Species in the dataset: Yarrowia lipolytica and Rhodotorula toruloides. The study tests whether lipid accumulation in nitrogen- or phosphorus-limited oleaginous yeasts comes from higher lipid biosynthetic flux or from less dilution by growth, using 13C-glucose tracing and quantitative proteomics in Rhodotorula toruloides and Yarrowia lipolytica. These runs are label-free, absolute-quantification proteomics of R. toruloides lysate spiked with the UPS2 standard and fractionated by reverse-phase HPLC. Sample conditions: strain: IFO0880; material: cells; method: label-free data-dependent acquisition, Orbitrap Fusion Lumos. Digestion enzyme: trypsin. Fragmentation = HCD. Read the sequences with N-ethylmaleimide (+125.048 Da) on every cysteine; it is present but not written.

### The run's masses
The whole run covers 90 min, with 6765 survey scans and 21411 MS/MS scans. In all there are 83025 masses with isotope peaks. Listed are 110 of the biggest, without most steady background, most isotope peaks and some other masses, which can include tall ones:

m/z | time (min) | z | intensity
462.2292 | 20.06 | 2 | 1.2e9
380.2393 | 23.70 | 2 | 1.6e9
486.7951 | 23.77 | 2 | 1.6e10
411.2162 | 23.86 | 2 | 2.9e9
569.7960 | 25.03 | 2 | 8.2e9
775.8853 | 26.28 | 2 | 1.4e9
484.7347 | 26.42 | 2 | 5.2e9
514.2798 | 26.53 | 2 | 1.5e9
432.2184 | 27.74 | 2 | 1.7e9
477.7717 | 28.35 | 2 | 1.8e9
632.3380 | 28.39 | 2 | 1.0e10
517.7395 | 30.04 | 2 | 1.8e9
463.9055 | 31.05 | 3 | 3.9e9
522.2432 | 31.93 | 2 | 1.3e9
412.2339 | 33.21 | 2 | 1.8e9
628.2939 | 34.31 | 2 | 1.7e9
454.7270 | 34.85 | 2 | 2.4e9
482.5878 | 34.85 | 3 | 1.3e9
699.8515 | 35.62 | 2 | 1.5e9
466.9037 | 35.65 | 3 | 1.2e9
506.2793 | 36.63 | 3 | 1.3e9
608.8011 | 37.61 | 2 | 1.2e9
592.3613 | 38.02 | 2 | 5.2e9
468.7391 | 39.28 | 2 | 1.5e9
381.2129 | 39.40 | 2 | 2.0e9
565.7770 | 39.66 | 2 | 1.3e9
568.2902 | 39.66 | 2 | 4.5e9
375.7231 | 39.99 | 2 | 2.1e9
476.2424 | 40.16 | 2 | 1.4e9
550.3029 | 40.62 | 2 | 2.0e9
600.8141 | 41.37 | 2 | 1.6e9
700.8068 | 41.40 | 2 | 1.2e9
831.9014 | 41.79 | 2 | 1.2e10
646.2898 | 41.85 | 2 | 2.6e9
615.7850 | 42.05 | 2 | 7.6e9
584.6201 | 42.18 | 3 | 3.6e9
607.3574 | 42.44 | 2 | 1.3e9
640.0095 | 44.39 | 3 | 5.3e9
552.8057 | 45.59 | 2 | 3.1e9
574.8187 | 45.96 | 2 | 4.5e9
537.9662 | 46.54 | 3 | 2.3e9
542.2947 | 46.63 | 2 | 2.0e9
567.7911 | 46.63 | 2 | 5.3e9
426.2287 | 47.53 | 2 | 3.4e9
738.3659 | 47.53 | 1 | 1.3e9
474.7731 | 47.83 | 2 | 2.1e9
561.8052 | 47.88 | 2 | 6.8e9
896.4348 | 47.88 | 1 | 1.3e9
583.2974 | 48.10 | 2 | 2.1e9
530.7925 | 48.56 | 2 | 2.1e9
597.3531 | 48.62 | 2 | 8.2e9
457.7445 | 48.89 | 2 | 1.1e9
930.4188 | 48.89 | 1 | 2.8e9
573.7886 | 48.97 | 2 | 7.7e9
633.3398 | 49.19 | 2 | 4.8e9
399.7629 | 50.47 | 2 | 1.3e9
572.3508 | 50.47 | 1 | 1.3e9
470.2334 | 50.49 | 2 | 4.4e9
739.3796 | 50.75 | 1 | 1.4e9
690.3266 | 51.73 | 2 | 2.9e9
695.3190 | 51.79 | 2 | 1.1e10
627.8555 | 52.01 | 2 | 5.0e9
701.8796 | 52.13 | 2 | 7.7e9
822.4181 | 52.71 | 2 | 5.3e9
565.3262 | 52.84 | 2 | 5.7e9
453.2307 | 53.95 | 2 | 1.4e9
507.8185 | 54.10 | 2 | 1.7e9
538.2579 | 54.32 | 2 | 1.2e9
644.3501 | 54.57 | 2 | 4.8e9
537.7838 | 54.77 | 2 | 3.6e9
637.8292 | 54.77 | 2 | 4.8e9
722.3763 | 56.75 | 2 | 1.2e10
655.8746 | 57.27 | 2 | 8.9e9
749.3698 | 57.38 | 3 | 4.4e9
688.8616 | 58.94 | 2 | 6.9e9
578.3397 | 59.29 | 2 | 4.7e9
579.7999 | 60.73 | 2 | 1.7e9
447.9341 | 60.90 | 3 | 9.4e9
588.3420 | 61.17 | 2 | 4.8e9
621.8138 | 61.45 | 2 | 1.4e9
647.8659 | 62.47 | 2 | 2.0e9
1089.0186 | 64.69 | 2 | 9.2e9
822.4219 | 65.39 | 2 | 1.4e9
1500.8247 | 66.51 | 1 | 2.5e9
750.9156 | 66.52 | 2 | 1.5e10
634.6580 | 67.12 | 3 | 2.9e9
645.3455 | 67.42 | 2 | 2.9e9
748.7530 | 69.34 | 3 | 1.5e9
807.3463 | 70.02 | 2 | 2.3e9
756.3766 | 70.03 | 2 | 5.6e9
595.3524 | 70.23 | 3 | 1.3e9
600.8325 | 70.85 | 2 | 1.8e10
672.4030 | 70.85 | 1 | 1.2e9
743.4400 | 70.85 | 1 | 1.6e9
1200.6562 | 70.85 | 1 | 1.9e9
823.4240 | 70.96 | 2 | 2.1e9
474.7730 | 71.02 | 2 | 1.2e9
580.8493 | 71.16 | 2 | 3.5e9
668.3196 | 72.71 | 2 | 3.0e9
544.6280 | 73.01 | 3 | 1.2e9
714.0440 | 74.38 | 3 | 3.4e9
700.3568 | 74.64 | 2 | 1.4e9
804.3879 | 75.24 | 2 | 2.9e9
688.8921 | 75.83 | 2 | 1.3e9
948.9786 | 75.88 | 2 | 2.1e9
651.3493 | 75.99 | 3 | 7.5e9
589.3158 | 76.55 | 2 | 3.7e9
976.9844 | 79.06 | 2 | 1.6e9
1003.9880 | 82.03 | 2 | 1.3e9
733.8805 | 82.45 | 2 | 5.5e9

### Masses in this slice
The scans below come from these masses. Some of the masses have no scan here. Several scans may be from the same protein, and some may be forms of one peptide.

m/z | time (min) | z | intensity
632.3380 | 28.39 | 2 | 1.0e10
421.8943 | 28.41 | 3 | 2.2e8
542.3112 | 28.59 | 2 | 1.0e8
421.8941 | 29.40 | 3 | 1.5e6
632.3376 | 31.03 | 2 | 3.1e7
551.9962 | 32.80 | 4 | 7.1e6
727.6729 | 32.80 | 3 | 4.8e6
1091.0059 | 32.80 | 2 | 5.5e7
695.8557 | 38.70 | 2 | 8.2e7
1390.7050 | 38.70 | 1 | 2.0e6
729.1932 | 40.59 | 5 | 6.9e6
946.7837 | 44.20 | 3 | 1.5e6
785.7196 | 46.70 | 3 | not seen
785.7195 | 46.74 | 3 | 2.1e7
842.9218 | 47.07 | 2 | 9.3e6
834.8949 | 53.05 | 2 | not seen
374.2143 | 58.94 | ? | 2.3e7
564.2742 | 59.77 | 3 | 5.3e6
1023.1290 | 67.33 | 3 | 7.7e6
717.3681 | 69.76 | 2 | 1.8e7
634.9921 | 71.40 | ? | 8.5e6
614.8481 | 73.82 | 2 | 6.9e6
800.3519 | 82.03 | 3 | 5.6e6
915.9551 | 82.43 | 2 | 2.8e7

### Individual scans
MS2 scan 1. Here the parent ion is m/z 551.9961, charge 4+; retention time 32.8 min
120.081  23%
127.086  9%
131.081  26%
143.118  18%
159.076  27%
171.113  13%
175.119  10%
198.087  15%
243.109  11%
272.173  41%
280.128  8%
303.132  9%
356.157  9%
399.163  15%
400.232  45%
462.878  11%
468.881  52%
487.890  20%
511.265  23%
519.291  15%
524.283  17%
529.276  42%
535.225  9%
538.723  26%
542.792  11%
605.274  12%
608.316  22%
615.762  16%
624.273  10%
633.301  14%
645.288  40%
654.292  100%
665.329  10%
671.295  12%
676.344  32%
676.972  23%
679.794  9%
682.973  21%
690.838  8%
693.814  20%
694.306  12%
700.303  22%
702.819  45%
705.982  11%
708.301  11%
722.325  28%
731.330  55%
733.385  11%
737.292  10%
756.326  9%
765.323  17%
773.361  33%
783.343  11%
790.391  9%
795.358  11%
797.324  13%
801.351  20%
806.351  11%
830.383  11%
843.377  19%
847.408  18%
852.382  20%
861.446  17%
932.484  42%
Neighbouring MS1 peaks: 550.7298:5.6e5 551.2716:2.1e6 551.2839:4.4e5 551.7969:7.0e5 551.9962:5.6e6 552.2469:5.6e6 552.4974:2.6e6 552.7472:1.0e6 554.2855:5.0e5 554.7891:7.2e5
Fragment ions: none
First choice: no peptide assigned

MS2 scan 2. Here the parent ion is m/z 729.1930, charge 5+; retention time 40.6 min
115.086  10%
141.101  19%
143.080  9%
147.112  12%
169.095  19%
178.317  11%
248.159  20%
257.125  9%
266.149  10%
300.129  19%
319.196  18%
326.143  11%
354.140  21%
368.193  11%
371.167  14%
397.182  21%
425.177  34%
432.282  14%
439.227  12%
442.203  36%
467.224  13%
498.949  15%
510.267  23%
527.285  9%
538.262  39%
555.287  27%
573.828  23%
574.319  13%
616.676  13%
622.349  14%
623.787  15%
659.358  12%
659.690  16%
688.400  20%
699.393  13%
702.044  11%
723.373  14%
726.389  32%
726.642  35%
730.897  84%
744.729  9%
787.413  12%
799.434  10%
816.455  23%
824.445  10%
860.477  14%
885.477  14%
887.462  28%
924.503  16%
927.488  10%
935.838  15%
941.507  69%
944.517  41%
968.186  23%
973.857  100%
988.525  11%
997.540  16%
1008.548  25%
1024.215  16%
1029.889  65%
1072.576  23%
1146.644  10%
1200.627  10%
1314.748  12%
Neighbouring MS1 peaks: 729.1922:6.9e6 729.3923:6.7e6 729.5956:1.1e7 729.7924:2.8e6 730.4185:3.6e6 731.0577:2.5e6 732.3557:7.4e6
Fragment ions: 147.112 is y1+ +K | 248.159 is y2+ +T | 319.196 is y3+ +A | 432.282 is y4+ +L | 688.400 is y6+ +QQ | 816.455 is y7+ +Q | 944.517 is y8+ +Q | 1072.576 is y9+ +Q | 1200.627 is y10+ +Q | 887.462 is y16++ | 885.477 is y24+++ | 941.507 is y26+++ +PA | 973.857 is y27+++ +P | 997.540 is y28+++ +A | 1029.889 is y29+++ +P | 143.080 is b2+ +AA | 257.125 is b4+ +GG | 371.167 is b5+ +N | 442.203 is b6+ +A | 555.287 is b7+ +L | 723.373 is b9+ +PA | 988.525 is b12+ +PPA | 799.434 is y7-NH3+ | 927.488 is y8-NH3+ | 354.140 is b5-NH3+ | 425.177 is b6-NH3+ | 538.262 is b7-NH3+ | 115.086 is a2+ | 141.101 is PA-CO internal | 169.095 is PA internal | 266.149 is PAP internal | 300.129 is AGGN internal
First choice: AAGGNALPAPPAPHRPAPPKPPGPPQQQQQQQLATK
Confidence: 99%
From: non-specific serine/threonine protein kinase (FGENESH: predicted gene_1.793, A0A0K3C8I6)

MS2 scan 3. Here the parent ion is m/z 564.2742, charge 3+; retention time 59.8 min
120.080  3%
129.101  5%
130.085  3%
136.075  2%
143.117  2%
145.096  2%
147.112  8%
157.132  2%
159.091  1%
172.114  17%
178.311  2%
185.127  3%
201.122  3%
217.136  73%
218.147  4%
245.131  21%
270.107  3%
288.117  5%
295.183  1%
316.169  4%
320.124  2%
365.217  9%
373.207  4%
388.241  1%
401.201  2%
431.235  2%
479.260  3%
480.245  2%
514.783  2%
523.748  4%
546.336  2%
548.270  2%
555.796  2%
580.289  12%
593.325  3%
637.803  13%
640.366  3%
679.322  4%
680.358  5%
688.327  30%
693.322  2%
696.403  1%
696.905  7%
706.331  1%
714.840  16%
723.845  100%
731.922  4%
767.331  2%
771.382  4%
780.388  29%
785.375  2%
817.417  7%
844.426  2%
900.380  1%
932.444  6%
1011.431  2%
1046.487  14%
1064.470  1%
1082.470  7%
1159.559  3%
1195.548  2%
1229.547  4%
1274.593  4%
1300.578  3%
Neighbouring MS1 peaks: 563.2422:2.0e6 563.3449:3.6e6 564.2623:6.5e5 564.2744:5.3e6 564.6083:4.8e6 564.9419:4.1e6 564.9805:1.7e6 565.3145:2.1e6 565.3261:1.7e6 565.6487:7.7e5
Fragment ions: 147.112 is y1+ +K | 218.147 is y2+ +A | 365.217 is y3+ +F | 480.245 is y4+ +D | 593.325 is y5+ +L | 680.358 is y6+ +S | 817.417 is y7+ +H | 932.444 is y8+ +D | 1046.487 is y9+ +N | 523.748 is y9++ | 1159.559 is y10+ +I | 580.289 is y10++ | 1274.593 is y11+ +D | 637.803 is y11++ | 688.327 is y12++ +T | 723.845 is y13++ +A | 780.388 is y14++ +L | 245.131 is b2+ +ML | 316.169 is b3+ +A | 129.101 is y1-H2O+ | 130.085 is y1-NH3+ | 201.122 is y2-NH3+ | 679.322 is y12-H2O++ | 714.840 is y13-H2O++ | 771.382 is y14-H2O++ | 217.136 is a2+ | 157.132 is LA-CO internal | 185.127 is LA internal | 270.107 is ATD-H2O internal | 288.117 is ATD internal | 401.201 is LATD internal | 120.080 is imm F
First choice: MLATDINDHSLDFAK
Confidence: 99%
From: U6 small nuclear RNA (adenine-(43)-N(6))-methyltransferase (AAT19DRAFT_10582, A0A2S9ZZ61)

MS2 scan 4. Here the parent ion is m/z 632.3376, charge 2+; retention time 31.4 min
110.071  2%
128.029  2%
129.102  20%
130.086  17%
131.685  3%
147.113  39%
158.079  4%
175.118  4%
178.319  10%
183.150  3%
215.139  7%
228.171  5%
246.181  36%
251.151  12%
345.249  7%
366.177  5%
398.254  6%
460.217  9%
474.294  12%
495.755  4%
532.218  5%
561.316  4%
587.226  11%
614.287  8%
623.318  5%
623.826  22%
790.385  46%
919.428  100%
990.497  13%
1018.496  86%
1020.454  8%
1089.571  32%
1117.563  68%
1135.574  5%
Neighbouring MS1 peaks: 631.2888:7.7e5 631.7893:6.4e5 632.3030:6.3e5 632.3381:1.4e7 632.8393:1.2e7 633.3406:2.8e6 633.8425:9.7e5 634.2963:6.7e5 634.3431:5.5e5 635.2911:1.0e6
Fragment ions: 147.113 is y1+ +K | 246.181 is y2+ +V | 345.249 is y3+ +V | 474.294 is y4+ +E | 398.254 is b3+ +RIQ | 561.316 is b4+ +Y | 790.385 is b7+ +GGD | 919.428 is b8+ +E | 460.217 is b8++ | 1018.496 is b9+ +V | 1117.563 is b10+ +V | 129.102 is y1-H2O+ | 130.086 is y1-NH3+ | 228.171 is y2-H2O+ | 990.497 is a9+ | 1089.571 is a10+ | 623.826 is precursor-NH3++
First choice: RIQYGGDEVVK
Confidence: 99%
From: malate dehydrogenase (FGENESH: predicted gene_15.109, A0A0K3CQJ5)

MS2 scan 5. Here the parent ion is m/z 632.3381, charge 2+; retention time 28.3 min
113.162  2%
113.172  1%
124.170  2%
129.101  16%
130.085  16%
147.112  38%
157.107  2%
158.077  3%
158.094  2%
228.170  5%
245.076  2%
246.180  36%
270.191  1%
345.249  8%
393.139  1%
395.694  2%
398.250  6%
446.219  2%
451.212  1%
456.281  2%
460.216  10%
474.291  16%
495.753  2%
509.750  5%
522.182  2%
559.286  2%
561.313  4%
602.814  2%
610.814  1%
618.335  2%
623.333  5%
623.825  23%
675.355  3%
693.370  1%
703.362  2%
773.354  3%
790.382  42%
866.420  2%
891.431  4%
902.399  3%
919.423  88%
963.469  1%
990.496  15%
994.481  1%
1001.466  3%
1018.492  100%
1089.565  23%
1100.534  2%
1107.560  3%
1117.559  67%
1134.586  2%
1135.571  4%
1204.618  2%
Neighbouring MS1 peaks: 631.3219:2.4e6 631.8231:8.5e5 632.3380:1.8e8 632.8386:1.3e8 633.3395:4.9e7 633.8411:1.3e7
The same precursor as scan 4, but 3 min earlier. Shared peaks include scan 4's b8+, b8++, b9+, b10+, y1+, y2+, y3+ and y4+.
Fragment ions: 147.112 is y1+ +K | 246.180 is y2+ +V | 345.249 is y3+ +V | 474.291 is y4+ +E | 703.362 is y7+ +GGD | 866.420 is y8+ +Y | 994.481 is y9+ +Q | 1107.560 is y10+ +I | 270.191 is b2+ +RI | 398.250 is b3+ +Q | 561.313 is b4+ +Y | 618.335 is b5+ +G | 675.355 is b6+ +G | 790.382 is b7+ +D | 395.694 is b7++ | 919.423 is b8+ +E | 460.216 is b8++ | 1018.492 is b9+ +V | 509.750 is b9++ | 1117.559 is b10+ +V | 559.286 is b10++ | 129.101 is y1-H2O+ | 130.085 is y1-NH3+ | 228.170 is y2-H2O+ | 456.281 is y4-H2O+ | 773.354 is b7-NH3+ | 902.399 is b8-NH3+ | 451.212 is b8-H2O++ | 1001.466 is b9-NH3+ | 1100.534 is b10-NH3+ | 891.431 is a8+ | 990.496 is a9+ | 1089.565 is a10+ | 623.333 is precursor-H2O++ | 623.825 is precursor-NH3++ | 245.076 is DE internal | 393.139 is YGGD internal
First choice: RIQYGGDEVVK
Confidence: 99%
From: malate dehydrogenase (FGENESH: predicted gene_15.109, A0A0K3CQJ5)

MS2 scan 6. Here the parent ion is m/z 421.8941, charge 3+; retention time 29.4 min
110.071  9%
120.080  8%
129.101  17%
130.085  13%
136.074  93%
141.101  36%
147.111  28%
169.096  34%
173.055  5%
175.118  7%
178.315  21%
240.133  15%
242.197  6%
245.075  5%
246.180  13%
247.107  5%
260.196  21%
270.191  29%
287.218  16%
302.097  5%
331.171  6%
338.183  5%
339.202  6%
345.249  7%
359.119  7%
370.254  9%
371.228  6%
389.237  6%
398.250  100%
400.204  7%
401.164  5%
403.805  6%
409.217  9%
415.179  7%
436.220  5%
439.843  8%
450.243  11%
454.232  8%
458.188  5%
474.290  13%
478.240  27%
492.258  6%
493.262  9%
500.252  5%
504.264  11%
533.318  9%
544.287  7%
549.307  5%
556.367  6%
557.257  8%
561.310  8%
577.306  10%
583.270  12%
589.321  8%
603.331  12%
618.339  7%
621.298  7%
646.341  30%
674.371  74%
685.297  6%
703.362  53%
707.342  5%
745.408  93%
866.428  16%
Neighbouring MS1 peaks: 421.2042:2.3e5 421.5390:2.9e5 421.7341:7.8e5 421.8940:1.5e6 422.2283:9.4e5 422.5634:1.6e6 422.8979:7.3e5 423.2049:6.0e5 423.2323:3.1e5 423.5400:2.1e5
Same neutral mass as scan 4, at another charge, but 2 min earlier. Shared peaks include that scan's b3+, b4+, y1+, y2+, y3+ and y4+.
Fragment ions: 147.111 is y1+ +K | 246.180 is y2+ +V | 345.249 is y3+ +V | 474.290 is y4+ +E | 589.321 is y5+ +D | 646.341 is y6+ +G | 703.362 is y7+ +G | 866.428 is y8+ +Y | 270.191 is b2+ +RI | 398.250 is b3+ +Q | 561.310 is b4+ +Y | 618.339 is b5+ +G | 338.183 is b6++ +G | 129.101 is y1-H2O+ | 130.085 is y1-NH3+ | 544.287 is b4-NH3+ | 242.197 is a2+ | 370.254 is a3+ | 533.318 is a4+ | 173.055 is GD internal | 245.075 is DE internal | 302.097 is GDE internal | 359.119 is GGDE internal | 401.164 is GDEV internal | 136.074 is imm Y
First choice: RIQYGGDEVVK
Confidence: 99%
From: malate dehydrogenase (FGENESH: predicted gene_15.109, A0A0K3CQJ5)

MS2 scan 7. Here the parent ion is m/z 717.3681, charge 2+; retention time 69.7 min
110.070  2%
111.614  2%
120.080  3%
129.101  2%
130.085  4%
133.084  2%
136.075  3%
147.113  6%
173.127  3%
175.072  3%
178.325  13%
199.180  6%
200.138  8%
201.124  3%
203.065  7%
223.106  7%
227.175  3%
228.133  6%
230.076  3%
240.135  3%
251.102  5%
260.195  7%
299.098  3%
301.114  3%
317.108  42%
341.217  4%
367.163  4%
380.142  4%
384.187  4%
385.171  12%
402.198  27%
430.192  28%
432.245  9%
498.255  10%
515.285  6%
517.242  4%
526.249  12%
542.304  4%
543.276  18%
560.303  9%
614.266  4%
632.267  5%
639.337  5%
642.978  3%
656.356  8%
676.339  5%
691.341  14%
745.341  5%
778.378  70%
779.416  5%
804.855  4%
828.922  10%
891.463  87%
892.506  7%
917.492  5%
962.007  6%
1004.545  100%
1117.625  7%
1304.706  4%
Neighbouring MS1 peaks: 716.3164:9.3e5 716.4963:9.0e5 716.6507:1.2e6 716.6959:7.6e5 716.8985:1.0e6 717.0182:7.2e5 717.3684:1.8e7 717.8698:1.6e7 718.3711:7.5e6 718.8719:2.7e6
Fragment ions: 147.113 is y1+ +K | 260.195 is y2+ +I | 432.245 is y4+ +GD | 560.303 is y5+ +Q | 691.341 is y6+ +M | 778.378 is y7+ +S | 891.463 is y8+ +L | 1004.545 is y9+ +L | 1117.625 is y10+ +I | 203.065 is b2+ +SD | 317.108 is b3+ +N | 430.192 is b4+ +I | 543.276 is b5+ +L | 656.356 is b6+ +L | 129.101 is y1-H2O+ | 130.085 is y1-NH3+ | 299.098 is b3-H2O+ | 526.249 is b5-NH3+ | 639.337 is b6-NH3+ | 175.072 is a2+ | 402.198 is a4+ | 515.285 is a5+ | 173.127 is LS-CO internal | 199.180 is IL-CO internal | 200.138 is NI-CO internal | 201.124 is LS internal | 227.175 is IL internal | 228.133 is NI internal | 230.076 is DN internal | 301.114 is QGD internal | 341.217 is NIL internal
First choice: SDNILLSMQGDIK
Confidence: 99%
From: non-specific serine/threonine protein kinase (FGENESH: predicted gene_1.793, A0A0K3C8I6)

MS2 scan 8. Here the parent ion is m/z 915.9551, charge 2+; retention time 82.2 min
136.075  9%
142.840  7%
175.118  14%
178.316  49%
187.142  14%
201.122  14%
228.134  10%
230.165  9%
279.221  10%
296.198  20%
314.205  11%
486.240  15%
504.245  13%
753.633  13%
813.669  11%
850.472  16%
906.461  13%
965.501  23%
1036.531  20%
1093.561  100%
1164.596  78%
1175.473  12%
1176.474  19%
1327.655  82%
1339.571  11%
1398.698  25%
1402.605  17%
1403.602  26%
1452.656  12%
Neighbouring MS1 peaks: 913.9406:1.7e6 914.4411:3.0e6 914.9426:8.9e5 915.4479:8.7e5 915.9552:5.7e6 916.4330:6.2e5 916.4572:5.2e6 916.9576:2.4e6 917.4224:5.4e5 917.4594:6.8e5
Fragment ions: 175.118 is y1+ +R | 850.472 is y7+ | 965.501 is y8+ +D | 1036.531 is y9+ +A | 1093.561 is y10+ +G | 1164.596 is y11+ +A | 1327.655 is y12+ +Y | 1398.698 is y13+ +A | 504.245 is b5+ | 486.240 is b5-H2O+ | 187.142 is a2+ | 201.122 is LS internal | 296.198 is SLL-H2O internal | 314.205 is SLL internal | 136.075 is imm Y
First choice: TLSMAYAGADFTNSLLR
Confidence: 99%
From: malate dehydrogenase (FGENESH: predicted gene_15.109, A0A0K3CQJ5)

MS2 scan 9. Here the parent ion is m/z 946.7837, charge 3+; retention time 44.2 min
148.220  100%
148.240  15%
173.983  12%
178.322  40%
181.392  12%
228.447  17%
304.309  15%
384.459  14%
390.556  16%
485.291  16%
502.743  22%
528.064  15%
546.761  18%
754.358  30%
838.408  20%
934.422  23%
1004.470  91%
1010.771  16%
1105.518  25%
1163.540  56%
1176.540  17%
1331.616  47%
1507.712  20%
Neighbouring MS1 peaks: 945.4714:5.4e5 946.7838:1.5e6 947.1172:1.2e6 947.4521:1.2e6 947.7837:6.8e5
Fragment ions: 1004.470 is y12+ | 502.743 is y12++ | 1105.518 is y13+ +T | 1176.540 is y14+ +A | 1507.712 is y17+ +PFS | 754.358 is y17++ | 838.408 is y19++ +PA | 934.422 is b10+ | 546.761 is b12++ +TG | 1163.540 is b13+ +A | 1331.616 is b15+ +PA
First choice: RPGSSGTGAYTGAPAPFSATPSGAASGASGSR
Confidence: 60%
From: non-specific serine/threonine protein kinase (FGENESH: predicted gene_1.793, A0A0K3C8I6), if the peptide is right

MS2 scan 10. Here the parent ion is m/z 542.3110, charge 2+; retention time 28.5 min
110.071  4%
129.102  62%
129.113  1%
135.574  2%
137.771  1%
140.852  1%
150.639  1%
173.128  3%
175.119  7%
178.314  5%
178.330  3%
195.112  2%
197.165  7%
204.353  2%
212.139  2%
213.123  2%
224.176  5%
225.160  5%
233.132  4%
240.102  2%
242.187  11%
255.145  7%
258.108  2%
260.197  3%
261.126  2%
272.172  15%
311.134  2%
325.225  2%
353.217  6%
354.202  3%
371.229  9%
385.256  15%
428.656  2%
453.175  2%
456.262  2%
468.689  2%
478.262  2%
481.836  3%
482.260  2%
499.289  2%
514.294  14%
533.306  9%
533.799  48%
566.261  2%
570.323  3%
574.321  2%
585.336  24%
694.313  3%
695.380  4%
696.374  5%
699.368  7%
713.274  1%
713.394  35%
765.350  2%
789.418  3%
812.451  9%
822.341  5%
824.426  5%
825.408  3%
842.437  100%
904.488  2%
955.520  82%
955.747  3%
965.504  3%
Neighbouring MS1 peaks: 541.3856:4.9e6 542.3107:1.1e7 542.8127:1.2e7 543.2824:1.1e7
Fragment ions: 175.119 is y1+ +R | 272.172 is y2+ +P | 385.256 is y3+ +L | 514.294 is y4+ +E | 585.336 is y5+ +A | 713.394 is y6+ +Q | 842.437 is y7+ +E | 955.520 is y8+ +L | 478.262 is y8++ | 242.187 is b2+ +KL | 371.229 is b3+ +E | 499.289 is b4+ +Q | 570.323 is b5+ +A | 699.368 is b6+ +E | 812.451 is b7+ +L | 255.145 is y2-NH3+ | 695.380 is y6-H2O+ | 696.374 is y6-NH3+ | 824.426 is y7-H2O+ | 825.408 is y7-NH3+ | 224.176 is b2-H2O+ | 225.160 is b2-NH3+ | 353.217 is b3-H2O+ | 354.202 is b3-NH3+ | 482.260 is b4-NH3+ | 533.306 is precursor-H2O++ | 533.799 is precursor-NH3++ | 258.108 is EQ internal | 129.113 is imm R
First choice: KLEQAELPR
Confidence: 99%
From: BY PROTMAP: gi|472584969|gb|EMS22544.1| transcription initiation factor TFIIE subunit alpha [Rhodosporidium toruloides NP11] gi|647400895|emb|CDR46750.1| RHTO0S13e00958g1_1 [Rhodosporidium toruloides] (FGENESH: predicted gene_16.97, A0A0K3CRT1)
Likely also present: AHEDIQAASQAQDIK [z=3] - 260.197 is y2+ | 453.175 is b4+ | 566.261 is b5+ | 574.321 is y5+ | 694.313 is b6+ | 765.350 is b7+

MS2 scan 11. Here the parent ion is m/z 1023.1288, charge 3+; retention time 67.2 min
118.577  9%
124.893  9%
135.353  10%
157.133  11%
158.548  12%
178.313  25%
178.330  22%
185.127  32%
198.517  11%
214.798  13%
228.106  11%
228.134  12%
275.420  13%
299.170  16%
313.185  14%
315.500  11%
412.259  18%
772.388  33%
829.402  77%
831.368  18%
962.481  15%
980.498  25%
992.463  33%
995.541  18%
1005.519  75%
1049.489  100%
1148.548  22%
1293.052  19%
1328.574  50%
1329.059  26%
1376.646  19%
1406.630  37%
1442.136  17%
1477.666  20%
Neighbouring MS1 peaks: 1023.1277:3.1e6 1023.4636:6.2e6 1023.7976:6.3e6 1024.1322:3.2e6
Fragment ions: 772.388 is y7+ | 829.402 is y8+ +G | 992.463 is y9+ +Y | 1049.489 is y10+ +G | 1148.548 is y11+ +V | 1477.666 is y13+ +TC | 831.368 is y15++ +PS | 1293.052 is y23++ | 1328.574 is y24++ +A | 1442.136 is y27++ +AGV | 185.127 is b2+ +LA | 313.185 is b4+ +AG | 412.259 is b5+ +V | 1406.630 is b14+ | 157.133 is a2+ | 228.134 is AGV internal | 299.170 is AAGV internal
First choice: LAAGVAADVGHCN[Deamidated]TPSTCVGYGPENDGLK
Confidence: 80%
From: malate dehydrogenase (FGENESH: predicted gene_15.109, A0A0K3CQJ5), if the peptide is right

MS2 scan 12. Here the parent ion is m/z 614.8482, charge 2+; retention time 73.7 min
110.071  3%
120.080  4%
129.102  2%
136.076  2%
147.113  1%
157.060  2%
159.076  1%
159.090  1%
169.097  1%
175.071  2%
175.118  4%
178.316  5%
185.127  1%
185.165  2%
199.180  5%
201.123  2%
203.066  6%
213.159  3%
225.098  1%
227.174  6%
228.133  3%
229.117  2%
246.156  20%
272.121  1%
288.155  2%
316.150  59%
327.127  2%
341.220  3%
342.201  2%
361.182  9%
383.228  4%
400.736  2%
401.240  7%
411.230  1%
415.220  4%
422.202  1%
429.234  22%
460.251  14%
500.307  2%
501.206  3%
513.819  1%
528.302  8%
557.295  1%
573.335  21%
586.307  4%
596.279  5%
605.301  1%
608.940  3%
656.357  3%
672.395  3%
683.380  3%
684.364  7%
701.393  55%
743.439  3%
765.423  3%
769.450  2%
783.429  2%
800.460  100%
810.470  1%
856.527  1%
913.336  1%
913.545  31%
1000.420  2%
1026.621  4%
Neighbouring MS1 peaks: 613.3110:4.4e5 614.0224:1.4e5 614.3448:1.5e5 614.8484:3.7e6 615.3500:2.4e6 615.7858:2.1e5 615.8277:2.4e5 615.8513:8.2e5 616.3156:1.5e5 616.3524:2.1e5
Fragment ions: 175.118 is y1+ +R | 246.156 is y2+ +A | 361.182 is y3+ +D | 460.251 is y4+ +V | 573.335 is y5+ +I | 701.393 is y6+ +Q | 800.460 is y7+ +V | 400.736 is y7++ | 913.545 is y8+ +I | 1026.621 is y9+ +L | 513.819 is y9++ | 203.066 is b2+ +SD | 316.150 is b3+ +L | 429.234 is b4+ +I | 528.302 is b5+ +V | 656.357 is b6+ +Q | 769.450 is b7+ +I | 683.380 is y6-H2O+ | 684.364 is y6-NH3+ | 783.429 is y7-NH3+ | 175.071 is a2+ | 288.155 is a3+ | 401.240 is a4+ | 500.307 is a5+ | 185.165 is IV-CO internal | 199.180 is LI-CO internal | 201.123 is DL-CO internal | 213.159 is IV internal | 227.174 is LI internal | 228.133 is VQ internal | 229.117 is DL internal | 341.220 is IVQ internal | 342.201 is DLI internal
First choice: SDLIVQIVDAR
Confidence: 99%
From: CP-type G domain-containing protein (AAT19DRAFT_14363, A0A2T0ABG4)

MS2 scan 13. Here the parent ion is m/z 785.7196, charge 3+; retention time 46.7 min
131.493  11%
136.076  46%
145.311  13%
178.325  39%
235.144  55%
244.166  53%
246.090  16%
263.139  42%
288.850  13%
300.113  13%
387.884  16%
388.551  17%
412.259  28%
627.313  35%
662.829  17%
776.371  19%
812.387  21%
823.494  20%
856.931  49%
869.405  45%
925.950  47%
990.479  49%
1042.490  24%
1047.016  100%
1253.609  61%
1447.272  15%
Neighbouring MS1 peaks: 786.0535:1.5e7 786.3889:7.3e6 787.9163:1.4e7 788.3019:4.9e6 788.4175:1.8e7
Fragment ions: 244.166 is y2+ +PK | 412.259 is y4+ +PA | 812.387 is y14++ | 869.405 is y15++ +N | 925.950 is y16++ +L | 990.479 is y17++ +E | 1047.016 is y18++ +L | 263.139 is b2+ +YV | 235.144 is a2+ | 136.076 is imm Y
First choice: YVLELNEQEQPREEGEPAPK
Confidence: 90%
From: CP-type G domain-containing protein (AAT19DRAFT_14363, A0A2T0ABG4)

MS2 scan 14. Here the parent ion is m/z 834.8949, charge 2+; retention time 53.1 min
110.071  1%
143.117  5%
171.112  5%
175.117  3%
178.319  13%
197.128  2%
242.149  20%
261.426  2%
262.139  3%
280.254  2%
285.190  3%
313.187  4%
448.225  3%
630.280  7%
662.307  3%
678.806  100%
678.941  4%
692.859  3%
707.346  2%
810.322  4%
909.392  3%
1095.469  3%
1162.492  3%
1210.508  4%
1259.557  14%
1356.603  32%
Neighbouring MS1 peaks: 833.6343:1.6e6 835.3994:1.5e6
Fragment ions: 262.139 is y2+ +DK | 448.225 is y3+ +W | 662.307 is y5+ +DV | 1162.492 is y10+ | 1259.557 is y11+ +P | 630.280 is y11++ | 1356.603 is y12+ +P | 678.806 is y12++ | 171.112 is b2+ +GL | 242.149 is b3+ +A | 313.187 is b4+ +A | 143.117 is a2+ | 285.190 is a4+
First choice: GLAAPPGAEQDDVWDK
Confidence: 99%
From: non-specific serine/threonine protein kinase (FGENESH: predicted gene_1.793, A0A0K3C8I6)

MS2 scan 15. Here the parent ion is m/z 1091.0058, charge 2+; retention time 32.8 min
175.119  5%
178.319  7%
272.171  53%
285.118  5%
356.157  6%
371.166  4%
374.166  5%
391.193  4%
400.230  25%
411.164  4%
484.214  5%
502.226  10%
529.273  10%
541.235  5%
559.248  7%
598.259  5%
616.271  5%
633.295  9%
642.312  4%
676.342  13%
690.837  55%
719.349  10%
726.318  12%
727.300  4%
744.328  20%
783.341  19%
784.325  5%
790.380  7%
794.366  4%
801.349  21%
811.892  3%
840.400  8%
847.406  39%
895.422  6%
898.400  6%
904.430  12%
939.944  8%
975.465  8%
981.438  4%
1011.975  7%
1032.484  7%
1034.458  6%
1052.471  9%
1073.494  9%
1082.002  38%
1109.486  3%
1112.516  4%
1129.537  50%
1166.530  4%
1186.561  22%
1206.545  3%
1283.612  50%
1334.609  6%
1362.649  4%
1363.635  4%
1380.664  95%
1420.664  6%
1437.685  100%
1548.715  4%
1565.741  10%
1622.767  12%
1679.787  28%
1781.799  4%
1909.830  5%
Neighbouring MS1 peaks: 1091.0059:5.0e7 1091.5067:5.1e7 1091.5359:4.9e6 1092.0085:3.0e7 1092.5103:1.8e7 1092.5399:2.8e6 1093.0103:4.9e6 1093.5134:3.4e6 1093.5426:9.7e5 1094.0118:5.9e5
Fragment ions: 175.119 is y1+ +R | 272.171 is y2+ +P | 400.230 is y3+ +Q | 529.273 is y4+ +E | 676.342 is y5+ +F | 790.380 is y6+ +N | 847.406 is y7+ +G | 975.465 is y8+ +Q | 1032.484 is y9+ +G | 1129.537 is y10+ +P | 1186.561 is y11+ +G | 1283.612 is y12+ +P | 642.312 is y12++ | 1380.664 is y13+ +P | 690.837 is y13++ | 1437.685 is y14+ +G | 719.349 is y14++ | 1565.741 is y15+ +Q | 1622.767 is y16+ +G | 811.892 is y16++ | 1679.787 is y17+ +G | 840.400 is y17++ | 904.430 is y18++ +Q | 939.944 is y19++ +A | 1011.975 is y21++ +GS | 374.166 is b5+ | 502.226 is b6+ +Q | 559.248 is b7+ +G | 616.271 is b8+ +G | 744.328 is b9+ +Q | 801.349 is b10+ +G | 898.400 is b11+ +P | 1052.471 is b13+ +PG | 1206.545 is b15+ +PG | 1334.609 is b16+ +Q | 1781.799 is b20+ | 1909.830 is b21+ +Q | 1112.516 is y10-NH3+ | 1362.649 is y13-H2O+ | 1363.635 is y13-NH3+ | 1420.664 is y14-NH3+ | 1548.715 is y15-NH3+ | 895.422 is y18-H2O++ | 285.118 is b4-H2O+ | 356.157 is b5-H2O+ | 484.214 is b6-H2O+ | 541.235 is b7-H2O+ | 598.259 is b8-H2O+ | 726.318 is b9-H2O+ | 727.300 is b9-NH3+ | 783.341 is b10-H2O+ | 784.325 is b10-NH3+ | 1034.458 is b13-H2O+ | 1082.002 is precursor-H2O++ | 371.166 is QGGQ internal
First choice: ASGSAQGGQGPPGPGQGNFEQPR
Confidence: 99%
From: non-specific serine/threonine protein kinase (FGENESH: predicted gene_1.793, A0A0K3C8I6)

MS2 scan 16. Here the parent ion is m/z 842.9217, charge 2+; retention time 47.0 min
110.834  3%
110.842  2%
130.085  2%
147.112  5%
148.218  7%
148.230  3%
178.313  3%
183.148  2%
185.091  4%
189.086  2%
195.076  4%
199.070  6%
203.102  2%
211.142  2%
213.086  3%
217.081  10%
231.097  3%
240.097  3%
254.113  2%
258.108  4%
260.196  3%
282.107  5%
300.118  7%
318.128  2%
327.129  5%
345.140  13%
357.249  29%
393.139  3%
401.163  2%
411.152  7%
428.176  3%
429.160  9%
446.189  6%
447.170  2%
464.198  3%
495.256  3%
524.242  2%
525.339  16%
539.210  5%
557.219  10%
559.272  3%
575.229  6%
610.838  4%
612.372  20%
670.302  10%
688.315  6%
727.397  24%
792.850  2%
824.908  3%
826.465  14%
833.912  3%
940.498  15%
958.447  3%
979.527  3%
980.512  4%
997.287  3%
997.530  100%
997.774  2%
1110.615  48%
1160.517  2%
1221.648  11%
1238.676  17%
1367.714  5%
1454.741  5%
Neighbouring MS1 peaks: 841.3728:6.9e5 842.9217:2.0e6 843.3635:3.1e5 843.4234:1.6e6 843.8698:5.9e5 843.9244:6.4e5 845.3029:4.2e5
Fragment ions: 147.112 is y1+ +K | 260.196 is y2+ +L | 357.249 is y3+ +P | 525.339 is y5+ +PA | 612.372 is y6+ +S | 727.397 is y7+ +D | 826.465 is y8+ +V | 940.498 is y9+ +N | 997.530 is y10+ +G | 1110.615 is y11+ +L | 1238.676 is y12+ +Q | 1367.714 is y13+ +E | 1454.741 is y14+ +S | 231.097 is b2+ +ET | 318.128 is b3+ +S | 447.170 is b4+ +E | 575.229 is b5+ +Q | 688.315 is b6+ +L | 958.447 is b9+ +GNV | 1160.517 is b11+ +DS | 130.085 is y1-NH3+ | 979.527 is y10-H2O+ | 980.512 is y10-NH3+ | 1221.648 is y12-NH3+ | 610.838 is y12-H2O++ | 213.086 is b2-H2O+ | 300.118 is b3-H2O+ | 429.160 is b4-H2O+ | 557.219 is b5-H2O+ | 670.302 is b6-H2O+ | 203.102 is a2+ | 833.912 is precursor-H2O++ | 183.148 is PL-CO internal | 185.091 is SP internal | 189.086 is TS internal | 199.070 is SE-H2O internal | 211.142 is PL internal | 217.081 is SE internal | 240.097 is EQ-H2O internal | 258.108 is EQ internal | 327.129 is SEQ-H2O internal | 345.140 is SEQ internal | 446.189 is TSEQ internal
First choice: ETSEQLGNVDSPAPLK
Confidence: 99%
From: BY PROTMAP: gi|472584969|gb|EMS22544.1| transcription initiation factor TFIIE subunit alpha [Rhodosporidium toruloides NP11] gi|647400895|emb|CDR46750.1| RHTO0S13e00958g1_1 [Rhodosporidium toruloides] (FGENESH: predicted gene_16.97, A0A0K3CRT1)

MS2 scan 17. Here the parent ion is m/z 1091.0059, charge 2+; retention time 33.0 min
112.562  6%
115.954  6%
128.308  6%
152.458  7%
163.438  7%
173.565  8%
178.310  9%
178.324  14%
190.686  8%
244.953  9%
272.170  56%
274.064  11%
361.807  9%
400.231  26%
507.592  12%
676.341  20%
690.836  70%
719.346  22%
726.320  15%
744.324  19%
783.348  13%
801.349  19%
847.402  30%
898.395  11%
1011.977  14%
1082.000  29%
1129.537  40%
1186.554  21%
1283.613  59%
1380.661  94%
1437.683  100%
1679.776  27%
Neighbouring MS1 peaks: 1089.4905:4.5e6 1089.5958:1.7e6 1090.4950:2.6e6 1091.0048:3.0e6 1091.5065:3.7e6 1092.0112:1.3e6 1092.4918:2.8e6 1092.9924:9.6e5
The same precursor as scan 15 and at about the same time. The peaks in common include that scan's y11+, y12+, y13+, y13++, y14+, y14++, y17+ and y21++.
Fragment ions: 272.170 is y2+ +PR | 400.231 is y3+ +Q | 676.341 is y5+ +FE | 847.402 is y7+ +GN | 1129.537 is y10+ +PGQ | 1186.554 is y11+ +G | 1283.613 is y12+ +P | 1380.661 is y13+ +P | 690.836 is y13++ | 1437.683 is y14+ +G | 719.346 is y14++ | 1679.776 is y17+ +GGQ | 1011.977 is y21++ | 744.324 is b9+ | 801.349 is b10+ +G | 898.395 is b11+ +P | 726.320 is b9-H2O+ | 783.348 is b10-H2O+ | 1082.000 is precursor-H2O++
First choice: ASGSAQGGQGPPGPGQGNFEQPR
Confidence: 99%
From: non-specific serine/threonine protein kinase (FGENESH: predicted gene_1.793, A0A0K3C8I6)

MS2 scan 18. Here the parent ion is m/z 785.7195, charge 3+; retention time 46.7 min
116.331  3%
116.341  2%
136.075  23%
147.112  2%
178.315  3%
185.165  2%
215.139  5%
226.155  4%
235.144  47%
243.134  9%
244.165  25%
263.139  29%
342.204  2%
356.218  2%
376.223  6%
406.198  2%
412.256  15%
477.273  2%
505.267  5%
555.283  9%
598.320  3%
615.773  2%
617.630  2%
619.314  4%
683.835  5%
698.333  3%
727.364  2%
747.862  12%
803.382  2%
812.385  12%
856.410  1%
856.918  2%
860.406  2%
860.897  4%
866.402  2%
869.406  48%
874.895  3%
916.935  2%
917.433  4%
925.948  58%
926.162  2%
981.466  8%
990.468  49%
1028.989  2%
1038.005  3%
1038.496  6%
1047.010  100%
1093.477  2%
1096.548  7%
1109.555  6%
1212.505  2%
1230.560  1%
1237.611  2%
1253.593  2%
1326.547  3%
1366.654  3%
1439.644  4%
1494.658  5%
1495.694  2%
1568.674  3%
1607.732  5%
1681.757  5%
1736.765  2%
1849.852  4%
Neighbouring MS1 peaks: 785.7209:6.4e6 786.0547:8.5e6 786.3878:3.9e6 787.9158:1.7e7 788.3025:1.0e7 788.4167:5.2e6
The same precursor as scan 13 and at about the same time. Recurring here: scan 13's b2+, y2+, y4+, y14++, y15++, y16++, y17++ and y18++.
Fragment ions: 147.112 is y1+ +K | 244.165 is y2+ +P | 412.256 is y4+ +PA | 598.320 is y6+ +GE | 727.364 is y7+ +E | 856.410 is y8+ +E | 1109.555 is y10+ +PR | 555.283 is y10++ | 1237.611 is y11+ +Q | 619.314 is y11++ | 1366.654 is y12+ +E | 683.835 is y12++ | 747.862 is y13++ +Q | 812.385 is y14++ +E | 869.406 is y15++ +N | 925.948 is y16++ +L | 990.468 is y17++ +E | 1047.010 is y18++ +L | 1096.548 is y19++ +V | 263.139 is b2+ +YV | 376.223 is b3+ +L | 505.267 is b4+ +E | 226.155 is y2-H2O+ | 803.382 is y14-H2O++ | 860.406 is y15-H2O++ | 860.897 is y15-NH3++ | 916.935 is y16-H2O++ | 917.433 is y16-NH3++ | 981.466 is y17-H2O++ | 1038.005 is y18-H2O++ | 1038.496 is y18-NH3++ | 235.144 is a2+ | 477.273 is a4+ | 215.139 is LE-CO internal | 243.134 is LE internal | 342.204 is VLE internal | 356.218 is LEL internal | 136.075 is imm Y
First choice: YVLELNEQEQPREEGEPAPK
Confidence: 99%
From: CP-type G domain-containing protein (AAT19DRAFT_14363, A0A2T0ABG4)

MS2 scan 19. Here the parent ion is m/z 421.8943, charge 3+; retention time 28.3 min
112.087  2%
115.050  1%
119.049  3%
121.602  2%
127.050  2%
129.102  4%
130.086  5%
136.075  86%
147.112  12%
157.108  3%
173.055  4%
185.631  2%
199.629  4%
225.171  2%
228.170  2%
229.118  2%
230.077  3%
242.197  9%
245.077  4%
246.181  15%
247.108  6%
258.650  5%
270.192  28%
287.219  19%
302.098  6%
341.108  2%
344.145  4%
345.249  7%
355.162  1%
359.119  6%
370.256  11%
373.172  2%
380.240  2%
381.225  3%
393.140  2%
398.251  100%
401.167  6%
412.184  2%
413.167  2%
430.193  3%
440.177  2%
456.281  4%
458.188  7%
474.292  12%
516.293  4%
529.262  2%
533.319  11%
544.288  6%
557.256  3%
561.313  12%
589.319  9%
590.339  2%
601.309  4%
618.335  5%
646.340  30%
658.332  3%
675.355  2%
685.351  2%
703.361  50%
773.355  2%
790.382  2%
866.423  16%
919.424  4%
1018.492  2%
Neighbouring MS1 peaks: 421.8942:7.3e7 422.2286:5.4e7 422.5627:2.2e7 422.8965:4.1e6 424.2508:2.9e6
The same neutral mass as scan 4, in a different charge state, but 3 min earlier. The peaks in common include scan 4's b4+, b7+, b8+, b9+, y1+, y2+, y3+ and y4+.
Fragment ions: 147.112 is y1+ +K | 246.181 is y2+ +V | 345.249 is y3+ +V | 474.292 is y4+ +E | 589.319 is y5+ +D | 646.340 is y6+ +G | 703.361 is y7+ +G | 866.423 is y8+ +Y | 270.192 is b2+ +RI | 398.251 is b3+ +Q | 199.629 is b3++ | 561.313 is b4+ +Y | 618.335 is b5+ +G | 675.355 is b6+ +G | 790.382 is b7+ +D | 919.424 is b8+ +E | 1018.492 is b9+ +V | 129.102 is y1-H2O+ | 130.086 is y1-NH3+ | 228.170 is y2-H2O+ | 456.281 is y4-H2O+ | 685.351 is y7-H2O+ | 380.240 is b3-H2O+ | 381.225 is b3-NH3+ | 544.288 is b4-NH3+ | 601.309 is b5-NH3+ | 658.332 is b6-NH3+ | 773.355 is b7-NH3+ | 242.197 is a2+ | 370.256 is a3+ | 533.319 is a4+ | 590.339 is a5+ | 115.050 is GG internal | 173.055 is GD internal | 229.118 is EV internal | 230.077 is GGD internal | 245.077 is DE internal | 302.098 is GDE internal | 344.145 is DEV internal | 359.119 is GGDE internal | 393.140 is YGGD internal | 401.167 is GDEV internal | 112.087 is imm R-NH3 | 136.075 is imm Y
First choice: RIQYGGDEVVK
Confidence: 99%
From: malate dehydrogenase (FGENESH: predicted gene_15.109, A0A0K3CQJ5)

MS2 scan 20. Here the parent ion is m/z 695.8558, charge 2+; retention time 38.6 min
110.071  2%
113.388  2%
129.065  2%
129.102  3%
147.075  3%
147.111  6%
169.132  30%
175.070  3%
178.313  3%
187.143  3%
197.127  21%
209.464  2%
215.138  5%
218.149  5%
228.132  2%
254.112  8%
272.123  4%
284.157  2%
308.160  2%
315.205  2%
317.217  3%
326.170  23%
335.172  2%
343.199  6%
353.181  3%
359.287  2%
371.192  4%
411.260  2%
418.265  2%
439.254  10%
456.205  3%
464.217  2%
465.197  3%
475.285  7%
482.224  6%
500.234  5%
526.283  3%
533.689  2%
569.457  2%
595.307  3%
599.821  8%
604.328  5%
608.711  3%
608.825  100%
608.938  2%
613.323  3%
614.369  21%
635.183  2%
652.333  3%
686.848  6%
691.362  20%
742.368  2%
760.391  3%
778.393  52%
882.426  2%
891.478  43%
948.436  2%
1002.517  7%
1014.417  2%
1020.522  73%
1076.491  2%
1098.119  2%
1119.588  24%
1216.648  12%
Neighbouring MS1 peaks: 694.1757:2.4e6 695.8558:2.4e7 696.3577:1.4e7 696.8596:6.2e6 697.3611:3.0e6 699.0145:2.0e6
Fragment ions: 147.111 is y1+ +K | 218.149 is y2+ +A | 317.217 is y3+ +V | 418.265 is y4+ +T | 475.285 is y5+ +G | 604.328 is y6+ +E | 691.362 is y7+ +S | 778.393 is y8+ +S | 891.478 is y9+ +L | 1020.522 is y10+ +E | 1119.588 is y11+ +V | 1216.648 is y12+ +P | 608.825 is y12++ | 652.333 is y13++ +S | 175.070 is b2+ +SS | 272.123 is b3+ +P | 371.192 is b4+ +V | 500.234 is b5+ +E | 613.323 is b6+ +L | 129.102 is y1-H2O+ | 760.391 is y8-H2O+ | 1002.517 is y10-H2O+ | 599.821 is y12-H2O++ | 254.112 is b3-H2O+ | 353.181 is b4-H2O+ | 482.224 is b5-H2O+ | 595.307 is b6-H2O+ | 147.075 is a2+ | 343.199 is a4+ | 686.848 is precursor-H2O++ | 169.132 is PV-CO internal | 197.127 is PV internal | 308.160 is PVE-H2O internal | 326.170 is PVE internal | 439.254 is PVEL internal | 526.283 is PVELS internal
First choice: SSPVELSSEGTVAK
Confidence: 99%
From: malate dehydrogenase (FGENESH: predicted gene_15.109, A0A0K3CQJ5)

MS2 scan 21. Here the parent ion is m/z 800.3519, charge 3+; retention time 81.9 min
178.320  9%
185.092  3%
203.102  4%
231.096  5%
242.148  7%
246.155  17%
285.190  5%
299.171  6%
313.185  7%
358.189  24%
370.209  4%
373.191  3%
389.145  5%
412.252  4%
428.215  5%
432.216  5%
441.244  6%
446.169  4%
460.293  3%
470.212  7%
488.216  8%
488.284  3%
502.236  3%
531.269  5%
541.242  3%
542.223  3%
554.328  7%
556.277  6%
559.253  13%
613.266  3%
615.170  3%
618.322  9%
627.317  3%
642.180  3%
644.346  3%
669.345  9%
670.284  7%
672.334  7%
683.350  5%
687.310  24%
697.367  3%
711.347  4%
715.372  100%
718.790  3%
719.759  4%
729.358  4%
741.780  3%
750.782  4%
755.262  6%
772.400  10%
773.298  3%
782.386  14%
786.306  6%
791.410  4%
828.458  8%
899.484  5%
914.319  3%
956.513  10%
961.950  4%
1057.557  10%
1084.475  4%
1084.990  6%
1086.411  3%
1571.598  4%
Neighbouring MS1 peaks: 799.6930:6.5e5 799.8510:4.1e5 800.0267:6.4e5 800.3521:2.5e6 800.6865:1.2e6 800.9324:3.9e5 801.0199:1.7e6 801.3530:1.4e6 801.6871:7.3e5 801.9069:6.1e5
Fragment ions: none
First choice: unknown

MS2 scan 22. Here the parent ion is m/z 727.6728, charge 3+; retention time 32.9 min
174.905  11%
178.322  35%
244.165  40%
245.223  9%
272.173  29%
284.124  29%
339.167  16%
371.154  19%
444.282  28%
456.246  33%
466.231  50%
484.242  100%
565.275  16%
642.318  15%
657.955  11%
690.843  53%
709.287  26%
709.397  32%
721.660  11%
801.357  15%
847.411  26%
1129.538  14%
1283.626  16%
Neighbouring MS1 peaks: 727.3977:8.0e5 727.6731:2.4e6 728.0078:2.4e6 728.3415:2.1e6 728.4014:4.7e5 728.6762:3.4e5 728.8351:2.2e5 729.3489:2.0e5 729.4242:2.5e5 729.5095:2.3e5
Same neutral mass as scan 15, in a different charge state and at about the same time. The peaks in common include that scan's b10+, y2+, y7+, y10+, y12+, y12++ and y13++.
Fragment ions: 272.173 is y2+ +PR | 847.411 is y7+ | 1129.538 is y10+ +PGQ | 565.275 is y10++ | 1283.626 is y12+ +PG | 642.318 is y12++ | 690.843 is y13++ +P | 801.357 is b10+
First choice: ASGSAQGGQGPPGPGQGNFEQPR
Confidence: 60%
From: non-specific serine/threonine protein kinase (FGENESH: predicted gene_1.793, A0A0K3C8I6), if the peptide is right

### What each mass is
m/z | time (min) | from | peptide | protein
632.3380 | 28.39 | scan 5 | RIQYGGDEVVK | malate dehydrogenase (A0A0K3CQJ5)
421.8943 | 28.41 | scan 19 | RIQYGGDEVVK | malate dehydrogenase (A0A0K3CQJ5)
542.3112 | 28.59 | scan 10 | KLEQAELPR | BY PROTMAP: gi|472584969|gb|EMS22544.1| transcription initiation factor TFIIE subunit alpha [Rhodosporidium toruloides NP11] gi|647400895|emb|CDR46750.1| RHTO0S13e00958g1_1 [Rhodosporidium toruloides] (A0A0K3CRT1)
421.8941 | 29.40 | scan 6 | RIQYGGDEVVK | malate dehydrogenase (A0A0K3CQJ5)
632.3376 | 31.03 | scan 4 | RIQYGGDEVVK | malate dehydrogenase (A0A0K3CQJ5)
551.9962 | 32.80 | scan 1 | not assigned | -
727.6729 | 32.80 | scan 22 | ASGSAQGGQGPPGPGQGNFEQPR (uncertain) | non-specific serine/threonine protein kinase (A0A0K3C8I6), if the peptide is right
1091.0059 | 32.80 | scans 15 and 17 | ASGSAQGGQGPPGPGQGNFEQPR | non-specific serine/threonine protein kinase (A0A0K3C8I6)
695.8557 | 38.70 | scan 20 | SSPVELSSEGTVAK | malate dehydrogenase (A0A0K3CQJ5)
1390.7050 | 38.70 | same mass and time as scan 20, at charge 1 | SSPVELSSEGTVAK | malate dehydrogenase (A0A0K3CQJ5)
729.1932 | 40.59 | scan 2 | AAGGNALPAPPAPHRPAPPKPPGPPQQQQQQQLATK | non-specific serine/threonine protein kinase (A0A0K3C8I6)
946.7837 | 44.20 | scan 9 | RPGSSGTGAYTGAPAPFSATPSGAASGASGSR (uncertain) | non-specific serine/threonine protein kinase (A0A0K3C8I6), if the peptide is right
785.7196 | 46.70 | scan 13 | YVLELNEQEQPREEGEPAPK | CP-type G domain-containing protein (A0A2T0ABG4)
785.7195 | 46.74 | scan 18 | YVLELNEQEQPREEGEPAPK | CP-type G domain-containing protein (A0A2T0ABG4)
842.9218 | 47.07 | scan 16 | ETSEQLGNVDSPAPLK | BY PROTMAP: gi|472584969|gb|EMS22544.1| transcription initiation factor TFIIE subunit alpha [Rhodosporidium toruloides NP11] gi|647400895|emb|CDR46750.1| RHTO0S13e00958g1_1 [Rhodosporidium toruloides] (A0A0K3CRT1)
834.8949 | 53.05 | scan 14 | GLAAPPGAEQDDVWDK | non-specific serine/threonine protein kinase (A0A0K3C8I6)
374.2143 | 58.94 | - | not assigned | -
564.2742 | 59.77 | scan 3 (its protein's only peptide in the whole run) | MLATDINDHSLDFAK | U6 small nuclear RNA (adenine-(43)-N(6))-methyltransferase (A0A2S9ZZ61) (rests on one peptide)
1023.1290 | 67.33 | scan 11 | LAAGVAADVGHCN[Deamidated]TPSTCVGYGPENDGLK (uncertain) | malate dehydrogenase (A0A0K3CQJ5), if the peptide is right
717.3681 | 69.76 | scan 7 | SDNILLSMQGDIK | non-specific serine/threonine protein kinase (A0A0K3C8I6)
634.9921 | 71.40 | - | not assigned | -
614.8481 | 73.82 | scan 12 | SDLIVQIVDAR | CP-type G domain-containing protein (A0A2T0ABG4)
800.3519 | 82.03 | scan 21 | not assigned | -
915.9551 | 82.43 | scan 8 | TLSMAYAGADFTNSLLR | malate dehydrogenase (A0A0K3CQJ5)

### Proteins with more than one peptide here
- Scans 2, 7, 14, 15 and 17: 4 peptides of non-specific serine/threonine protein kinase (FGENESH: predicted gene_1.793, A0A0K3C8I6). These scans cover residues 558-573, 577-599, 705-740 and 916-928 of its 1069 residues. Scans 9 and 22 may belong here too.
- Scans 4, 5, 6, 8, 19 and 20: 3 peptides of malate dehydrogenase (FGENESH: predicted gene_15.109, A0A0K3CQJ5). These scans cover residues 2317-2327, 2336-2352 and 2380-2393 of its 2428 residues. Scan 11 may belong here too.
- Scans 10 and 16: 2 peptides of BY PROTMAP: gi|472584969|gb|EMS22544.1| transcription initiation factor TFIIE subunit alpha [Rhodosporidium toruloides NP11] gi|647400895|emb|CDR46750.1| RHTO0S13e00958g1_1 [Rhodosporidium toruloides] (FGENESH: predicted gene_16.97, A0A0K3CRT1). These scans cover residues 201-209 and 390-405 of its 517 residues.
- Scans 12, 13 and 18: 2 peptides of CP-type G domain-containing protein (AAT19DRAFT_14363, A0A2T0ABG4). These scans cover residues 191-201 and 214-233 of its 689 residues.